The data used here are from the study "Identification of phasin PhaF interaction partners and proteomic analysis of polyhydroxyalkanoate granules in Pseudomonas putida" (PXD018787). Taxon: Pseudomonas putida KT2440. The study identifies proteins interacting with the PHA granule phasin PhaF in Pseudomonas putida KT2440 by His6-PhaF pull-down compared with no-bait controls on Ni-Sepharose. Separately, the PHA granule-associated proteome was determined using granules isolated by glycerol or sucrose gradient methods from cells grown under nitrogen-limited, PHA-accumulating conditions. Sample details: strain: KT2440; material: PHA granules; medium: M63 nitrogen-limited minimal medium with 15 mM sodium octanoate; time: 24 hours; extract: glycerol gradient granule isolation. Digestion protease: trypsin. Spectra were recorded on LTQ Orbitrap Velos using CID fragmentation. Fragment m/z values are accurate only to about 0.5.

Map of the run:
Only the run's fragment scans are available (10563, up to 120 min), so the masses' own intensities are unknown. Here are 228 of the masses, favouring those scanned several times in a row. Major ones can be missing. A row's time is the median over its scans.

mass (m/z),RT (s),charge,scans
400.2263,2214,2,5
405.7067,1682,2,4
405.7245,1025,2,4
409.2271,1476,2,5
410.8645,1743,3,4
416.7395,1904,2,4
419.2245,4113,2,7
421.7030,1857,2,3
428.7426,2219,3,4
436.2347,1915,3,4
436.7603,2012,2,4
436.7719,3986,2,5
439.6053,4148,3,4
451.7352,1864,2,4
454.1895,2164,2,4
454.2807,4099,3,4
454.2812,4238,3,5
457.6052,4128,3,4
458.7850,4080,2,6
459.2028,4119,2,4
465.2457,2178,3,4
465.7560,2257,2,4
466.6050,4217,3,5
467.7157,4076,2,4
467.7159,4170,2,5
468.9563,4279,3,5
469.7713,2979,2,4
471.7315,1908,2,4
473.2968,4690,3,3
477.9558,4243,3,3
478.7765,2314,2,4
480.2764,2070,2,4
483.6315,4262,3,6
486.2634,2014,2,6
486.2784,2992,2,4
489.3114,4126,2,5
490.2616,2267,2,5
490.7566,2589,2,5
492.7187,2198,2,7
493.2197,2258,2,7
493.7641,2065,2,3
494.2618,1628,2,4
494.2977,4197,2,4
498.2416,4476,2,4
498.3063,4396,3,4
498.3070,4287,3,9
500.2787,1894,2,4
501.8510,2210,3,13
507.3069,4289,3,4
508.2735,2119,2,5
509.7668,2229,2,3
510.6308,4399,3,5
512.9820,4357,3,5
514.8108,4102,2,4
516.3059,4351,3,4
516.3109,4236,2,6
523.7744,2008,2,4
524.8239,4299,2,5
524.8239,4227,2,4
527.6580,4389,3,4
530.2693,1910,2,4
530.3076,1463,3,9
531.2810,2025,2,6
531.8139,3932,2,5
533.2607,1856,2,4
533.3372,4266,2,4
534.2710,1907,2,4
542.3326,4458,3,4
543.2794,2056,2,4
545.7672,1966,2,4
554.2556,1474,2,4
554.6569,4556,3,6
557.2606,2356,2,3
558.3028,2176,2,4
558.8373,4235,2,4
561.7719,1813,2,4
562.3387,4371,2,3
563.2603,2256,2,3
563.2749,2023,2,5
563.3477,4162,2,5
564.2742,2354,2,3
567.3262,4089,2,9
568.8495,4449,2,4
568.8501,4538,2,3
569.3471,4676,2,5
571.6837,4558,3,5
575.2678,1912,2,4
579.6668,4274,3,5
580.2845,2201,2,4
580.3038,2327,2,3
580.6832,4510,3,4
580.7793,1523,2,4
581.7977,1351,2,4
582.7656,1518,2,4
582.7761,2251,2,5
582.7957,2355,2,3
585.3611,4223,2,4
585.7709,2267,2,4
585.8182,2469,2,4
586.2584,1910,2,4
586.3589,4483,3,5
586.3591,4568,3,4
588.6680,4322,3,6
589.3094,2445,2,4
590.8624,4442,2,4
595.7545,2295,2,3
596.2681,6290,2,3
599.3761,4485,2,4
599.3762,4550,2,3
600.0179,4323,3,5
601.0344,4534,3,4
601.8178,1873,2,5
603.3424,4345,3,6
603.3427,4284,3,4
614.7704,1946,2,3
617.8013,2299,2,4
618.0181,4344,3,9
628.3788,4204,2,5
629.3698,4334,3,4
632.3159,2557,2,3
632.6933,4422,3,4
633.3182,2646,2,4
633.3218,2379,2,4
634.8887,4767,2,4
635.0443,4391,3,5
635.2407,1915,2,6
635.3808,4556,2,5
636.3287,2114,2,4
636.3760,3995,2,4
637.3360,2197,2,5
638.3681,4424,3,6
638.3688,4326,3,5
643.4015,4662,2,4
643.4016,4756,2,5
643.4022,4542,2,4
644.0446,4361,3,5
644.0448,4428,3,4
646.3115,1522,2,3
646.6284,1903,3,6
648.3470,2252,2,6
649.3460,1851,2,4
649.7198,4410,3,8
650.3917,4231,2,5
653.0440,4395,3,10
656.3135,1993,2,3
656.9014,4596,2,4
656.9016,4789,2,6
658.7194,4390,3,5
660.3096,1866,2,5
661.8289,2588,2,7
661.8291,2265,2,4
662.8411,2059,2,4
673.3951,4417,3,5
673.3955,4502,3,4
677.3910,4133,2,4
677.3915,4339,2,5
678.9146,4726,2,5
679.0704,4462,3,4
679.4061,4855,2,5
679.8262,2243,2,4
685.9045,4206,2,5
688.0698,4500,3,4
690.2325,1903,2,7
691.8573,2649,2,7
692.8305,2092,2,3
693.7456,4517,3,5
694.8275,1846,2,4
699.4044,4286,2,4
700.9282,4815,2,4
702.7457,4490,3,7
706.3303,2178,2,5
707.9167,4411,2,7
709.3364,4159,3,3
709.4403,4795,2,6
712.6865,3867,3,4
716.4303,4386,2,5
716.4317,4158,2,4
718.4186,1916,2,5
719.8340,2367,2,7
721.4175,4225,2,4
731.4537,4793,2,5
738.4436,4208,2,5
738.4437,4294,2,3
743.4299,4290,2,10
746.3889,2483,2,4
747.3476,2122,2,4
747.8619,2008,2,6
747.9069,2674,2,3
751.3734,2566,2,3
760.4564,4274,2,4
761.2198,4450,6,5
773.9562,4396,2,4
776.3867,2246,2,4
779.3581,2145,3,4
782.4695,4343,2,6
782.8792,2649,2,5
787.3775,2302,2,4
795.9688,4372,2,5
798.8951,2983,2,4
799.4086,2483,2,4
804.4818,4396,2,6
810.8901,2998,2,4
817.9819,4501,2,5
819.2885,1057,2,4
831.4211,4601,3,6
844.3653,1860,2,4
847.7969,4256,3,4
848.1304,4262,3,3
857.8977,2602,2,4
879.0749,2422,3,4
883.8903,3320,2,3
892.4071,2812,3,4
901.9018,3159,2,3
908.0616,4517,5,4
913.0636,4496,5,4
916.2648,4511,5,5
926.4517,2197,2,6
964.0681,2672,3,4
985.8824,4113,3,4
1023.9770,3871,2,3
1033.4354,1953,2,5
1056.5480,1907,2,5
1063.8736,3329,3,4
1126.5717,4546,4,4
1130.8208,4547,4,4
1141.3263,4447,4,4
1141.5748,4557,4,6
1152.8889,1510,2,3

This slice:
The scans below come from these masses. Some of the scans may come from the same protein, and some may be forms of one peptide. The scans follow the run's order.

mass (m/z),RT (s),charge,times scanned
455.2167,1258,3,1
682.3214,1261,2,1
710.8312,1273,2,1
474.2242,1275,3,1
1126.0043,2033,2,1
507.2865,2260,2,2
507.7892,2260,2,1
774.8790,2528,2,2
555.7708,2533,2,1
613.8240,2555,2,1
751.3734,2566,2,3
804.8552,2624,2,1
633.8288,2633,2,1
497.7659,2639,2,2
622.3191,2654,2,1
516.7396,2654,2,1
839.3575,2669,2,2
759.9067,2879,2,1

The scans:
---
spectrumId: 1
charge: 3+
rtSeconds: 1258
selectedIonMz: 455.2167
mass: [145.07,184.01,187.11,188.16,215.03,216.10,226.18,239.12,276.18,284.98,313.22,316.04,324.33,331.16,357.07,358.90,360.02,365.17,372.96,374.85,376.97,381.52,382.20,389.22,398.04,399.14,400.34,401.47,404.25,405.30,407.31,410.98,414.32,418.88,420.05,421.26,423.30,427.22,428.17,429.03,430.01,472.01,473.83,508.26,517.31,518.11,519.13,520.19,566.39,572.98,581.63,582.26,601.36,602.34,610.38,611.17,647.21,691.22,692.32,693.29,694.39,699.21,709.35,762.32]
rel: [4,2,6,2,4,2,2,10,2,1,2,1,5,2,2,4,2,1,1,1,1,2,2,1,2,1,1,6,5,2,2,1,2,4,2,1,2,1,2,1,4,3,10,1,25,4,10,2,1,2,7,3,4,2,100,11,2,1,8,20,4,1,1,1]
Assignments: b2 = 145.07; y3 = 404.25; y3 13C = 405.30; y8++ = 473.83; y9++ = 517.31; y4 = 519.13; y4 13C = 520.19; y11++ = 610.38
Match: GSGESALDKDQTR
Estimated probability: 0.99

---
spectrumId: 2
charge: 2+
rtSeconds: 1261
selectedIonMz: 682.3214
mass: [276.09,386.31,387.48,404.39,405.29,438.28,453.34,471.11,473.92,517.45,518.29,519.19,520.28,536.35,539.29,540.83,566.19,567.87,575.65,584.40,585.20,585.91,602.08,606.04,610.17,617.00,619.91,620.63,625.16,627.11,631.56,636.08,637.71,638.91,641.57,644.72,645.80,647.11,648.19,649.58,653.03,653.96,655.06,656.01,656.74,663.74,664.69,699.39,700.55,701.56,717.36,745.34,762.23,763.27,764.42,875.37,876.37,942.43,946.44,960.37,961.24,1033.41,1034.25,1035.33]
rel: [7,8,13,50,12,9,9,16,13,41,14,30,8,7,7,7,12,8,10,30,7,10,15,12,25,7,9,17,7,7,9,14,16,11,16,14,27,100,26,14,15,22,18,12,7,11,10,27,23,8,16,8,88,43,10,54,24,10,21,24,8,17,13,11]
The same neutral mass as scan 1, at another charge and at about the same time. The peaks in common include that scan's y3, y4, y8++ and y9++.
Assignments: y2 = 276.09; y3-H2O = 386.31; y3 = 404.39; y3 13C = 405.29; y7++ = 438.28; b6-H2O = 471.11; y8++ = 473.92; y9++ = 517.45; y4 = 519.19; y4 13C = 520.28; b7 = 602.08; y5 = 647.11; y5 13C = 648.19; y12++ = 653.96; b8 = 717.36; y6 = 762.23; y6 13C = 763.27; y7 = 875.37; y7 13C = 876.37; b10-H2O = 942.43; y8 = 946.44; b10 = 960.37; b10 13C = 961.24; y9 = 1033.41; y9 13C = 1034.25
Match: GSGESALDKDQTR
Estimated probability: 0.99

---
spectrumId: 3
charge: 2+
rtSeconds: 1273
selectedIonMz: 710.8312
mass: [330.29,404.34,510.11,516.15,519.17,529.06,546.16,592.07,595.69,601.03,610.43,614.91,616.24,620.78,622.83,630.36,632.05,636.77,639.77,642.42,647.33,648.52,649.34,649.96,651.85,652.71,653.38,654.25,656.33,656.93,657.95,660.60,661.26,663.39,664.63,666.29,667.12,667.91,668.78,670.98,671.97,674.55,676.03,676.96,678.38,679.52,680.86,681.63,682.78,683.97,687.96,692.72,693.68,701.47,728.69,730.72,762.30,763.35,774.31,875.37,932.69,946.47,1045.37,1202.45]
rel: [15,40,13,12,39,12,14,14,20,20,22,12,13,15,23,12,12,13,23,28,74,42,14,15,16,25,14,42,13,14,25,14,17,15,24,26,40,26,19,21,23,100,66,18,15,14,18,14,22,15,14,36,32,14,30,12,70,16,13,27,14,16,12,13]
Assignments: y3 = 404.34; y4 = 519.17; b6 = 546.16; y11++ = 610.43; y5 = 647.33; y12++ = 654.25; y6 = 762.30; y6 13C = 763.35; b8 = 774.31; y7 = 875.37; y8 = 946.47
Match: (cam)-GSGESALDKDQTR
Estimated probability: 0.35
Other candidates: GSGE(cam)SALDKDQTR [0.30]

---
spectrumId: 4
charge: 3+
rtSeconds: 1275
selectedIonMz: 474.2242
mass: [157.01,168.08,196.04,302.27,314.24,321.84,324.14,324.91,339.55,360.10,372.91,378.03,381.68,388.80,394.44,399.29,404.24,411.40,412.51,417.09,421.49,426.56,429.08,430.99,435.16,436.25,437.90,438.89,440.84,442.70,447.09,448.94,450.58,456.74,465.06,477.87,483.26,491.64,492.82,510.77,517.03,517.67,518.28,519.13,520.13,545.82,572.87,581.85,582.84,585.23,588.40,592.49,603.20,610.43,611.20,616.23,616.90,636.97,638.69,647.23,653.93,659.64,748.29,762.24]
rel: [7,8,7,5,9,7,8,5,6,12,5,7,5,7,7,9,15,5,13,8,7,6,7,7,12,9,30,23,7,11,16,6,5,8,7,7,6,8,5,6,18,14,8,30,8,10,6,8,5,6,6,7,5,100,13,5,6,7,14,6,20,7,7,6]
Relative to scan 1, this peptide measures about 57.02 Da heavier. Shared peaks include that scan's y3, y4, y9++ and y11++.
Assignments: a4 = 360.10; y6++ = 381.68; y3 = 404.24; y7++ = 437.90; b9-H2O++ = 442.70; a5 = 447.09; y9++ = 517.03; y4 = 519.13; y4 13C = 520.13; y10++ = 581.85; y11++ = 610.43; y5 = 647.23; y12++ = 653.93; y6 = 762.24
Match: (cam)-GSGESALDKDQTR
Estimated probability: 0.60
Other candidates: GSGE(cam)SALDKDQTR [0.20]

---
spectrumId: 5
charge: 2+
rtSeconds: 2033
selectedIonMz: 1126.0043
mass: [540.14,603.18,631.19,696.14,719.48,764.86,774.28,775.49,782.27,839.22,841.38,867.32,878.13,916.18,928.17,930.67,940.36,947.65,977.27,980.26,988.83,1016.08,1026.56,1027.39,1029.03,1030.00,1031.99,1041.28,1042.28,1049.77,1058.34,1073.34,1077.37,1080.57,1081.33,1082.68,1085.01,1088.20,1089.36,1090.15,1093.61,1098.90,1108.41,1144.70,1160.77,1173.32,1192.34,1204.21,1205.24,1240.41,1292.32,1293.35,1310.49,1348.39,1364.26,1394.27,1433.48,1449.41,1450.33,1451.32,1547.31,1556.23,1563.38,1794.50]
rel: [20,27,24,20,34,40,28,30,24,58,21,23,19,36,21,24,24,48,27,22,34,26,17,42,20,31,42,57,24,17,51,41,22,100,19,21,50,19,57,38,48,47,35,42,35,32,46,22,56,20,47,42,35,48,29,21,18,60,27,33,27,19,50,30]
Assignments: b6-H2O = 540.14; y7 or y15++ = 782.27; y8 = 839.22; y9 = 940.36; y18++ = 947.65; y10 = 1041.28; y10 13C = 1042.28; b12-NH3 = 1192.34; b13 = 1310.49; y13 = 1348.39; y14 = 1449.41; y14 13C = 1450.33; y15 = 1563.38
Match: GLGQTTENTGSYTTGSM(ox)QTATK selected as M+1
Estimated probability: 0.85

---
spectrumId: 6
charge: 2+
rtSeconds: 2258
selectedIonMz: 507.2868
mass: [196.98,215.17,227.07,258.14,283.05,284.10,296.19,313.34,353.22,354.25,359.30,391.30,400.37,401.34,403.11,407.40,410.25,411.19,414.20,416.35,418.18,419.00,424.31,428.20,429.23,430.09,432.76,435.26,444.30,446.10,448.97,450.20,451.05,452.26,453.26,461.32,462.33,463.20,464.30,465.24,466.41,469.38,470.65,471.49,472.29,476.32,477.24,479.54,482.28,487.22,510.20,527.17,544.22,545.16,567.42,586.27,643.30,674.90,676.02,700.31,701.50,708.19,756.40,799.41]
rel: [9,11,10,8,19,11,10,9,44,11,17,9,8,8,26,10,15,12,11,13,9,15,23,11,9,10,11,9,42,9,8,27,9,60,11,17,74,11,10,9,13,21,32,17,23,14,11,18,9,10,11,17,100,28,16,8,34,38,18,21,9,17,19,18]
Assignments: b2 = 258.14; y3 = 359.30; b4-H2O = 452.26; b4-H2O 13C = 453.26; y4 = 487.22; b5-NH3 = 510.20; b5 = 527.17; y5 = 544.22; y5 13C = 545.16; y6 = 643.30; y7 = 756.40
Match: EQLVGQALR
Estimated probability: 0.85
Other candidates: ITVNVPSAGR [0.10]

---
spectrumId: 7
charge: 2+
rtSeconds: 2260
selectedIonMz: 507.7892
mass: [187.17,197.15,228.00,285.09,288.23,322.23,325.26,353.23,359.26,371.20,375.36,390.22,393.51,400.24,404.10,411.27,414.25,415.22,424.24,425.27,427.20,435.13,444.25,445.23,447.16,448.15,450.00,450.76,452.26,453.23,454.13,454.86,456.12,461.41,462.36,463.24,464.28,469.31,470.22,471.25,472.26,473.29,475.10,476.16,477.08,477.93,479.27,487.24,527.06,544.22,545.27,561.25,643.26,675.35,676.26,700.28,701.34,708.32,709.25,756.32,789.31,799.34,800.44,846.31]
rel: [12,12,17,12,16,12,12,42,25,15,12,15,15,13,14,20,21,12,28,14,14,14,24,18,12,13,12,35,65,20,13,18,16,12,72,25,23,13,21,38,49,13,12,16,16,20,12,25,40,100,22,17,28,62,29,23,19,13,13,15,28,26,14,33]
Assignments: y2 = 288.23; y6++ = 322.23; y3 = 359.26; b3 = 371.20; b4-H2O = 452.26; b4-H2O 13C = 453.23; b4 = 470.22; y4 = 487.24; y5 = 544.22; y5 13C = 545.27; y6 = 643.26; b7-H2O = 708.32; y7 = 756.32
Match: EQLVGQALR selected as M+1
Estimated probability: 0.99

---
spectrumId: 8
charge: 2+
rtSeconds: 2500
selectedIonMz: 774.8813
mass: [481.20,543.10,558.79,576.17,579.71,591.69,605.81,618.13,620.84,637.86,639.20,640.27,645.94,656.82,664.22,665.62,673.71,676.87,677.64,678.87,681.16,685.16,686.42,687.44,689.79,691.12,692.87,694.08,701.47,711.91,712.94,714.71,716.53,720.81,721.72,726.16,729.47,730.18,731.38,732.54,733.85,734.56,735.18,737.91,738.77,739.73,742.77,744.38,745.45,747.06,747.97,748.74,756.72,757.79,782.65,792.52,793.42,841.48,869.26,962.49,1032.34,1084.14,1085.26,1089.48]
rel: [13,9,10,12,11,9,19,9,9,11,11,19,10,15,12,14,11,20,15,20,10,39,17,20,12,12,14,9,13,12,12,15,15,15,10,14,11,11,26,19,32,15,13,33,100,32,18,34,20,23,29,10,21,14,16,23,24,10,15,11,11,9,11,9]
Assignments: y7 = 685.16; b11 or y10 = 1032.34; y11 = 1089.48
Match: SSALTGAM(ox)EPAAALSR
Estimated probability: 0.90

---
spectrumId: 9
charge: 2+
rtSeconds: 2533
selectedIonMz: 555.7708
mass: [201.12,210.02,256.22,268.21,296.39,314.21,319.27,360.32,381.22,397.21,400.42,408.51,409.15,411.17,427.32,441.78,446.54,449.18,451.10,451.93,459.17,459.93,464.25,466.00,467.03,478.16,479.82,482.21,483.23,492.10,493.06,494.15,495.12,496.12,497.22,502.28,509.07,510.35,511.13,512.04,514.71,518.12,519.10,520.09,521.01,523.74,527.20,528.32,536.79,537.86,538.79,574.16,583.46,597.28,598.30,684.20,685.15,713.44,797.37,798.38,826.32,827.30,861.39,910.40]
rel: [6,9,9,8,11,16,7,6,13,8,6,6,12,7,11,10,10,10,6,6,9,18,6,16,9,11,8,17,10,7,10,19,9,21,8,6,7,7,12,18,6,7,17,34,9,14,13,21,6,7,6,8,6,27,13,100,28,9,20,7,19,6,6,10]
Assignments: b2 = 201.12; b3 = 314.21; y3 = 319.27; b4-H2O = 409.15; b4 = 427.32; y4-H2O = 464.25; y4 = 482.21; y5 = 597.28; y5 13C = 598.30; y6 = 684.20; y6 13C = 685.15; y7 = 797.37; y7 13C = 798.38; b8-H2O = 861.39; y8 = 910.40
Match: EALLSDYSGR
Estimated probability: 0.99

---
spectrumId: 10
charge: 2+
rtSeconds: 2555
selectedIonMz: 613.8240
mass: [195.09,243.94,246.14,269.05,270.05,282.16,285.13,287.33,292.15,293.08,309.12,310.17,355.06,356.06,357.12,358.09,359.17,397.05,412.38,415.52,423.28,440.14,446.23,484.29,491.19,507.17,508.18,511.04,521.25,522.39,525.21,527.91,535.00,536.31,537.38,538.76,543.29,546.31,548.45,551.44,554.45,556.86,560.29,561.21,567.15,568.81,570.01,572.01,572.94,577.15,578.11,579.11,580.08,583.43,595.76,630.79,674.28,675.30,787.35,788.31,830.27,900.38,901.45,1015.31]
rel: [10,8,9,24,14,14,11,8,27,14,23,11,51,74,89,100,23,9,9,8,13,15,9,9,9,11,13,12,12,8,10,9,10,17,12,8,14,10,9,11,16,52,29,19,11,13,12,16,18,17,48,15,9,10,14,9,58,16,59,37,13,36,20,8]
Assignments: b2-NH3 = 195.09; y2 = 246.14; b3-H2O = 309.12; y3 = 359.17; b4 = 440.14; y4 = 446.23; y9++ = 508.18; y10++ = 556.86; y5 = 560.29; y6 = 674.28; y6 13C = 675.30; y7 = 787.35; y7 13C = 788.31; y8 = 900.38; y8 13C = 901.45
Match: NPDILNNSIAR
Estimated probability: 0.99

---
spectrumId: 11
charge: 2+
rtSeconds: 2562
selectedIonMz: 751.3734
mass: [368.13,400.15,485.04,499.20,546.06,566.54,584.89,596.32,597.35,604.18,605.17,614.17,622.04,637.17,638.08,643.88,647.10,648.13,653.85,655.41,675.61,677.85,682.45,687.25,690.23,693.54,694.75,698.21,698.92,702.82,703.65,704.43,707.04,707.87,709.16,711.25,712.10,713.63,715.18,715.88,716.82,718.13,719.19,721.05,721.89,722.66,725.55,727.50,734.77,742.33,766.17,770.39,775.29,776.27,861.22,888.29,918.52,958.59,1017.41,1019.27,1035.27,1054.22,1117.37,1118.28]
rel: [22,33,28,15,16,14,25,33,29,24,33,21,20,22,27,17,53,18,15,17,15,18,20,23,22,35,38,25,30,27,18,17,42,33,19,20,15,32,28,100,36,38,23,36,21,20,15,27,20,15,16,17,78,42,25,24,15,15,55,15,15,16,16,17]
Assignments: b5-H2O = 368.13; b6 = 485.04; y5 = 546.06; b7 = 614.17; y6 = 647.10; y6 13C = 648.13; b8-H2O = 709.16; y7 = 718.13; y7 13C = 719.19; prec-H2O++ = 742.33; b9-H2O = 766.17; y8 = 775.29; y8 13C = 776.27; y9 = 888.29; y10 = 1017.41
Match: EGGAAVELGATNIDGK
Estimated probability: 0.90

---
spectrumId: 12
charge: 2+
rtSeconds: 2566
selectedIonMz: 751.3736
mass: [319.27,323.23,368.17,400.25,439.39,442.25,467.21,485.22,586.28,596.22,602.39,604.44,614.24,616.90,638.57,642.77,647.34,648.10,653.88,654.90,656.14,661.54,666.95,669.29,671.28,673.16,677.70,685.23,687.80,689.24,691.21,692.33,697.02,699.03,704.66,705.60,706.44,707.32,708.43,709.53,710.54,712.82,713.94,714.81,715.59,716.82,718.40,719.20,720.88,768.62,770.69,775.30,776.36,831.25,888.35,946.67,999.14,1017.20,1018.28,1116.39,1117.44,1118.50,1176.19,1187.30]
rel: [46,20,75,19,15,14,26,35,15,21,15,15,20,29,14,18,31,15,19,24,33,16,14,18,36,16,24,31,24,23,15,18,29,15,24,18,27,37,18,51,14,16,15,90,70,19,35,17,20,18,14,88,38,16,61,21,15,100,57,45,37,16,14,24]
The same precursor as scan 11 and at about the same time. Recurring here: scan 11's b6, b7, y6, y7, y8, y9 and y10.
Assignments: y3 = 319.27; b5-H2O = 368.17; b6-H2O = 467.21; b6 = 485.22; a7 = 586.28; b7-H2O = 596.22; b7 = 614.24; y6 = 647.34; y7 = 718.40; y8 = 775.30; y8 13C = 776.36; y9 = 888.35; y10 = 1017.20; y10 13C = 1018.28; y11 = 1116.39; y11 13C = 1117.44
Match: EGGAAVELGATNIDGK
Estimated probability: 0.99

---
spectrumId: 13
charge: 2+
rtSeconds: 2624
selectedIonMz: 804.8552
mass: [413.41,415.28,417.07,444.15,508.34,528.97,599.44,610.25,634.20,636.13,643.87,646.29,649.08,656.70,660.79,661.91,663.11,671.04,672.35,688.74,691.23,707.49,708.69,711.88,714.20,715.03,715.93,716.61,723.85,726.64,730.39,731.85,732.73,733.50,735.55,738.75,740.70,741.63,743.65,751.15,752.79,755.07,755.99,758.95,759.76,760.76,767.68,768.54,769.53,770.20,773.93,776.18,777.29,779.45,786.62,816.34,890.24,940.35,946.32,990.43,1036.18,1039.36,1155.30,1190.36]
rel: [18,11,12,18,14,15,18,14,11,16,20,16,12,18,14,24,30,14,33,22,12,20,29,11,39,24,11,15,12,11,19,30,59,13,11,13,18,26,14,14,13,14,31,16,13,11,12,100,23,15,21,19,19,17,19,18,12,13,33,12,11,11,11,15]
Assignments: no assignments
Match: no peptide assigned

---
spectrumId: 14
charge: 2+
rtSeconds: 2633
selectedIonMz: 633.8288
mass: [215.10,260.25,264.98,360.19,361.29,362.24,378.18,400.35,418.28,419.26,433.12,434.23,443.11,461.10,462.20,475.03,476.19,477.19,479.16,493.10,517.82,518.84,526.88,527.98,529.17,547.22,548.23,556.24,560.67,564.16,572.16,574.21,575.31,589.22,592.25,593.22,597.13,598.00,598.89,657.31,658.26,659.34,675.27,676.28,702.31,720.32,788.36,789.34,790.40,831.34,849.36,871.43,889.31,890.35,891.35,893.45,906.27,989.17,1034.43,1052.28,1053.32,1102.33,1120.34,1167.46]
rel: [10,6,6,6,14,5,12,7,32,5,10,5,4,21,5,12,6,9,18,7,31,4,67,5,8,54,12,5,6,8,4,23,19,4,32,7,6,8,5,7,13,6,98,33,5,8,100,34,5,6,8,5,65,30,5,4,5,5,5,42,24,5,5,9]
Assignments: b2 = 215.10; y2 = 260.25; b3-H2O = 360.19; y3 = 361.29; y3 13C = 362.24; b3 = 378.18; y4 = 418.28; y4 13C = 419.26; b4-H2O = 461.10; b4-H2O 13C = 462.20; b4 = 479.16; y9++ = 526.88; y5-H2O = 529.17; y5 = 547.22; y5 13C = 548.23; b5-H2O = 574.21; b5 = 592.25; b5 13C = 593.22; y6-H2O = 657.31; y6-NH3 = 658.26; y6-NH3 13C = 659.34; y6 = 675.27; y6 13C = 676.28; b6-H2O = 702.31; b6 = 720.32; y7 = 788.36; y7 13C = 789.34; b7-H2O = 831.34; b7 = 849.36; y8-H2O = 871.43; y8 = 889.31; y8 13C = 890.35; b8 = 906.27; y9-H2O = 1034.43; y10 = 1167.46
Match: VDYTLQEGTLK
Estimated probability: 0.99

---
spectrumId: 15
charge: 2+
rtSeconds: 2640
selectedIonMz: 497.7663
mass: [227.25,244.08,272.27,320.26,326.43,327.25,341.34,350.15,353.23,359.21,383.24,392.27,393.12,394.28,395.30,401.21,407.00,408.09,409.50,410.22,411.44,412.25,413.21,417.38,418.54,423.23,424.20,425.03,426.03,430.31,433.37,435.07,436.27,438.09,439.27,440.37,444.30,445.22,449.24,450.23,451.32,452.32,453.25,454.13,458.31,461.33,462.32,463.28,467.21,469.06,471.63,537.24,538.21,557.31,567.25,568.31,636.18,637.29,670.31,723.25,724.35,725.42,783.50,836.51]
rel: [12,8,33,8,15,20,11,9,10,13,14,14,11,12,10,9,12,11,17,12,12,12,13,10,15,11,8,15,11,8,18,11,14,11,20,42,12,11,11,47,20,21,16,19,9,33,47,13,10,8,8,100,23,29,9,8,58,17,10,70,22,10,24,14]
Assignments: a3 = 244.08; b3 = 272.27; b4 = 359.21; y4 = 450.23; b5 = 458.31; y5 = 537.24; y5 13C = 538.21; y6 = 636.18; y6 13C = 637.29; y7 = 723.25; y7 13C = 724.35; y8 = 836.51
Match: TGLSVSGAFR
Estimated probability: 0.99

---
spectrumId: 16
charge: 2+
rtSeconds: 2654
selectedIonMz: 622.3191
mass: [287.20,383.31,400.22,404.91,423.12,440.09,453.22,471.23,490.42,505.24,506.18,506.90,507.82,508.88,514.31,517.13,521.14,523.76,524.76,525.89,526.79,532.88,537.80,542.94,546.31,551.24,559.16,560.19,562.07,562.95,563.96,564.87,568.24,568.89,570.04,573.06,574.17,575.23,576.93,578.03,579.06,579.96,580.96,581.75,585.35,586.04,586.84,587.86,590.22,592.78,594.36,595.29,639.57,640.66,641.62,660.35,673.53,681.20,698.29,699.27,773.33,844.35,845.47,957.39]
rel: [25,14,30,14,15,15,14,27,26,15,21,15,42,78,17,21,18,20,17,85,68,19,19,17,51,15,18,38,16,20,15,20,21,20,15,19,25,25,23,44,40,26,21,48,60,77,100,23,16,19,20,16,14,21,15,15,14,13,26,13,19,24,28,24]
Assignments: b2 = 287.20; b3-NH3 = 383.31; b3 = 400.22; b4-H2O = 453.22; b4 = 471.23; y5 = 546.31; b5-NH3 = 568.24; b5 = 585.35; b6 = 698.29; b6 13C = 699.27; y7 = 773.33; y8 = 844.35; y9 = 957.39
Match: (cam)-NDLANLGNTVR
Estimated probability: 0.50
Other candidates: ND(cam)LANLGNTVR [0.35]

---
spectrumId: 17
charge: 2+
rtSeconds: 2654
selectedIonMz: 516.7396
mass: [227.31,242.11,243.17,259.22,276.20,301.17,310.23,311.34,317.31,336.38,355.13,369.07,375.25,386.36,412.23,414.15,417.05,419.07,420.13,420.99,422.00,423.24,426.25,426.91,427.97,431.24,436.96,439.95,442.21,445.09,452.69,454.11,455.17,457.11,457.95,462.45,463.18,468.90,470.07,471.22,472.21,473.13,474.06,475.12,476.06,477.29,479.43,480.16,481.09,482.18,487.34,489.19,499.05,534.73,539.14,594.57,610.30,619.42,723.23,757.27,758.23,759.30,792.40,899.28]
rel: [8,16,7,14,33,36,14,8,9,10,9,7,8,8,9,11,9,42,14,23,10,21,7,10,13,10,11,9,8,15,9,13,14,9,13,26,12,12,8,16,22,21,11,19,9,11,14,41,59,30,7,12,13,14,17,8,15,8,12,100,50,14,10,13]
Assignments: b2 = 276.20; y2 = 310.23; b3 = 423.24; y5 = 539.14; y6 = 610.30; b7 = 723.23; y7 = 757.27; y7 13C = 758.23
Match: FQFAGGDYK
Estimated probability: 0.99

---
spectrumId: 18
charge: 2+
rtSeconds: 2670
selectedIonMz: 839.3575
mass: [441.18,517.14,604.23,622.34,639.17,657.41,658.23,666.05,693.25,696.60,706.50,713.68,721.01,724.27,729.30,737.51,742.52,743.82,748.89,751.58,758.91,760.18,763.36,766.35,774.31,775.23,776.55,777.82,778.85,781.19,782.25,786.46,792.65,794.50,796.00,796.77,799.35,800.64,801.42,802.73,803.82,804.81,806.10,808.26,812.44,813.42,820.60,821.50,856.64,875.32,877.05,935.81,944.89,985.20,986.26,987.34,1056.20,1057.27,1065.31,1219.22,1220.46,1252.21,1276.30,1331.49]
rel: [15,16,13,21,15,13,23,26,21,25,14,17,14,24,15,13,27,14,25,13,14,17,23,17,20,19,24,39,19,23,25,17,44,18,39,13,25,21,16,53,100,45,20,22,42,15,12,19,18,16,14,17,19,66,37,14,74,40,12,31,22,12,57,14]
Assignments: b7 = 693.25; y9 = 985.20; y9 13C = 986.26; y10 = 1056.20; y10 13C = 1057.27; y11 = 1219.22; y12 = 1276.30
Match: N(deam)GQTGYAFDNNGGYAK
Estimated probability: 0.15
Other candidates: NGQ(deam)TGYAFDNNGGYAK [0.05]; NGQTGYAFDNN(deam)GGYAK [0.05]

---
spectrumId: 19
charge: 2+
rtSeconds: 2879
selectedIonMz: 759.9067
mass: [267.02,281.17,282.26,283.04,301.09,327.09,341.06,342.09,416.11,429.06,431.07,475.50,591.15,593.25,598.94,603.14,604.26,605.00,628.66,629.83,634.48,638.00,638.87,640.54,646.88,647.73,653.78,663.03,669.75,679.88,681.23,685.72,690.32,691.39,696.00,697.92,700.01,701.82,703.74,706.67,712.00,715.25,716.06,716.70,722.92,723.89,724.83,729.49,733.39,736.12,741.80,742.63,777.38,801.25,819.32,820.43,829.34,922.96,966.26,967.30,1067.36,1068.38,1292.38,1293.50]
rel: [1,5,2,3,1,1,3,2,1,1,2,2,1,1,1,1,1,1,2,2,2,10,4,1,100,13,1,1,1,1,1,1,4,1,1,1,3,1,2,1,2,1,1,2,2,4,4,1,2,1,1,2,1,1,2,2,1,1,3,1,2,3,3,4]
Assignments: y12-H2O++ = 638.00; y12++ = 646.88; y7 = 690.32; y7 13C = 691.39; b6 = 700.01; y9 = 966.26; y9 13C = 967.30; y10 = 1067.36; y12 = 1292.38
Match: LLPQTFEGGTLQSK
Estimated probability: 0.98

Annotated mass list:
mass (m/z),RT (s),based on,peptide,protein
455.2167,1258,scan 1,GSGESALDKDQTR,oprE
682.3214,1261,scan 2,GSGESALDKDQTR,oprE
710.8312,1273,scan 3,(cam)-GSGESALDKDQTR (only a guess),"oprE, if the peptide is right"
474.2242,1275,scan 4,(cam)-GSGESALDKDQTR (uncertain),"oprE, if the peptide is right"
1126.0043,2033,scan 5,GLGQTTENTGSYTTGSM(ox)QTATK selected as M+1,fpvA
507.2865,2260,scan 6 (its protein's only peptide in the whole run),EQLVGQALR,Lipid A biosynthesis lauroyl acyltransferase (Q88RR6) (rests on one peptide)
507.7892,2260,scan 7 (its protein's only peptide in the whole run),EQLVGQALR selected as M+1,Lipid A biosynthesis lauroyl acyltransferase (Q88RR6) (rests on one peptide)
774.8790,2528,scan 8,SSALTGAM(ox)EPAAALSR,fpvA
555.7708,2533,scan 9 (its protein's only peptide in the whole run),EALLSDYSGR,paxB (rests on one peptide)
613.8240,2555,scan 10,NPDILNNSIAR,"Multidrug efflux transporter, RND family (Q88LB6)"
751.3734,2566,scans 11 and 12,EGGAAVELGATNIDGK,fpvA
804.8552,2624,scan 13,unassigned,-
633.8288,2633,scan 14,VDYTLQEGTLK,oprE
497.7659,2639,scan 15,TGLSVSGAFR,oprE
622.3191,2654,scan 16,(cam)-NDLANLGNTVR (site uncertain),"Multidrug efflux transporter, RND family (Q88LB6)"
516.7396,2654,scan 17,FQFAGGDYK,oprE
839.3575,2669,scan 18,N(deam)GQTGYAFDNNGGYAK (only a guess),"oprE, if the peptide is right"
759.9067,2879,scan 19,LLPQTFEGGTLQSK,oprE

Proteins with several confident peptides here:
- Scans 1, 2, 14, 15, 17 and 19: 5 peptides of Outer-membrane porin E (oprE, Q88R99). These scans cover residues 147-160, 184-193, 198-206, 399-409 and 422-434 of its 444 residues. Scans 3, 4 and 18 may belong here too.
- Scans 5, 8, 11 and 12: 3 peptides of Outer membrane ferripyoverdine receptor FpvA, TonB-dependent (fpvA, Q88F81). These scans cover residues 77-92 and 114-151 of its 812 residues.
- Scans 10 and 16: 2 peptides of Multidrug efflux transporter, RND family (PP_2019, Q88LB6). These scans cover residues 74-84 and 552-562 of its 799 residues.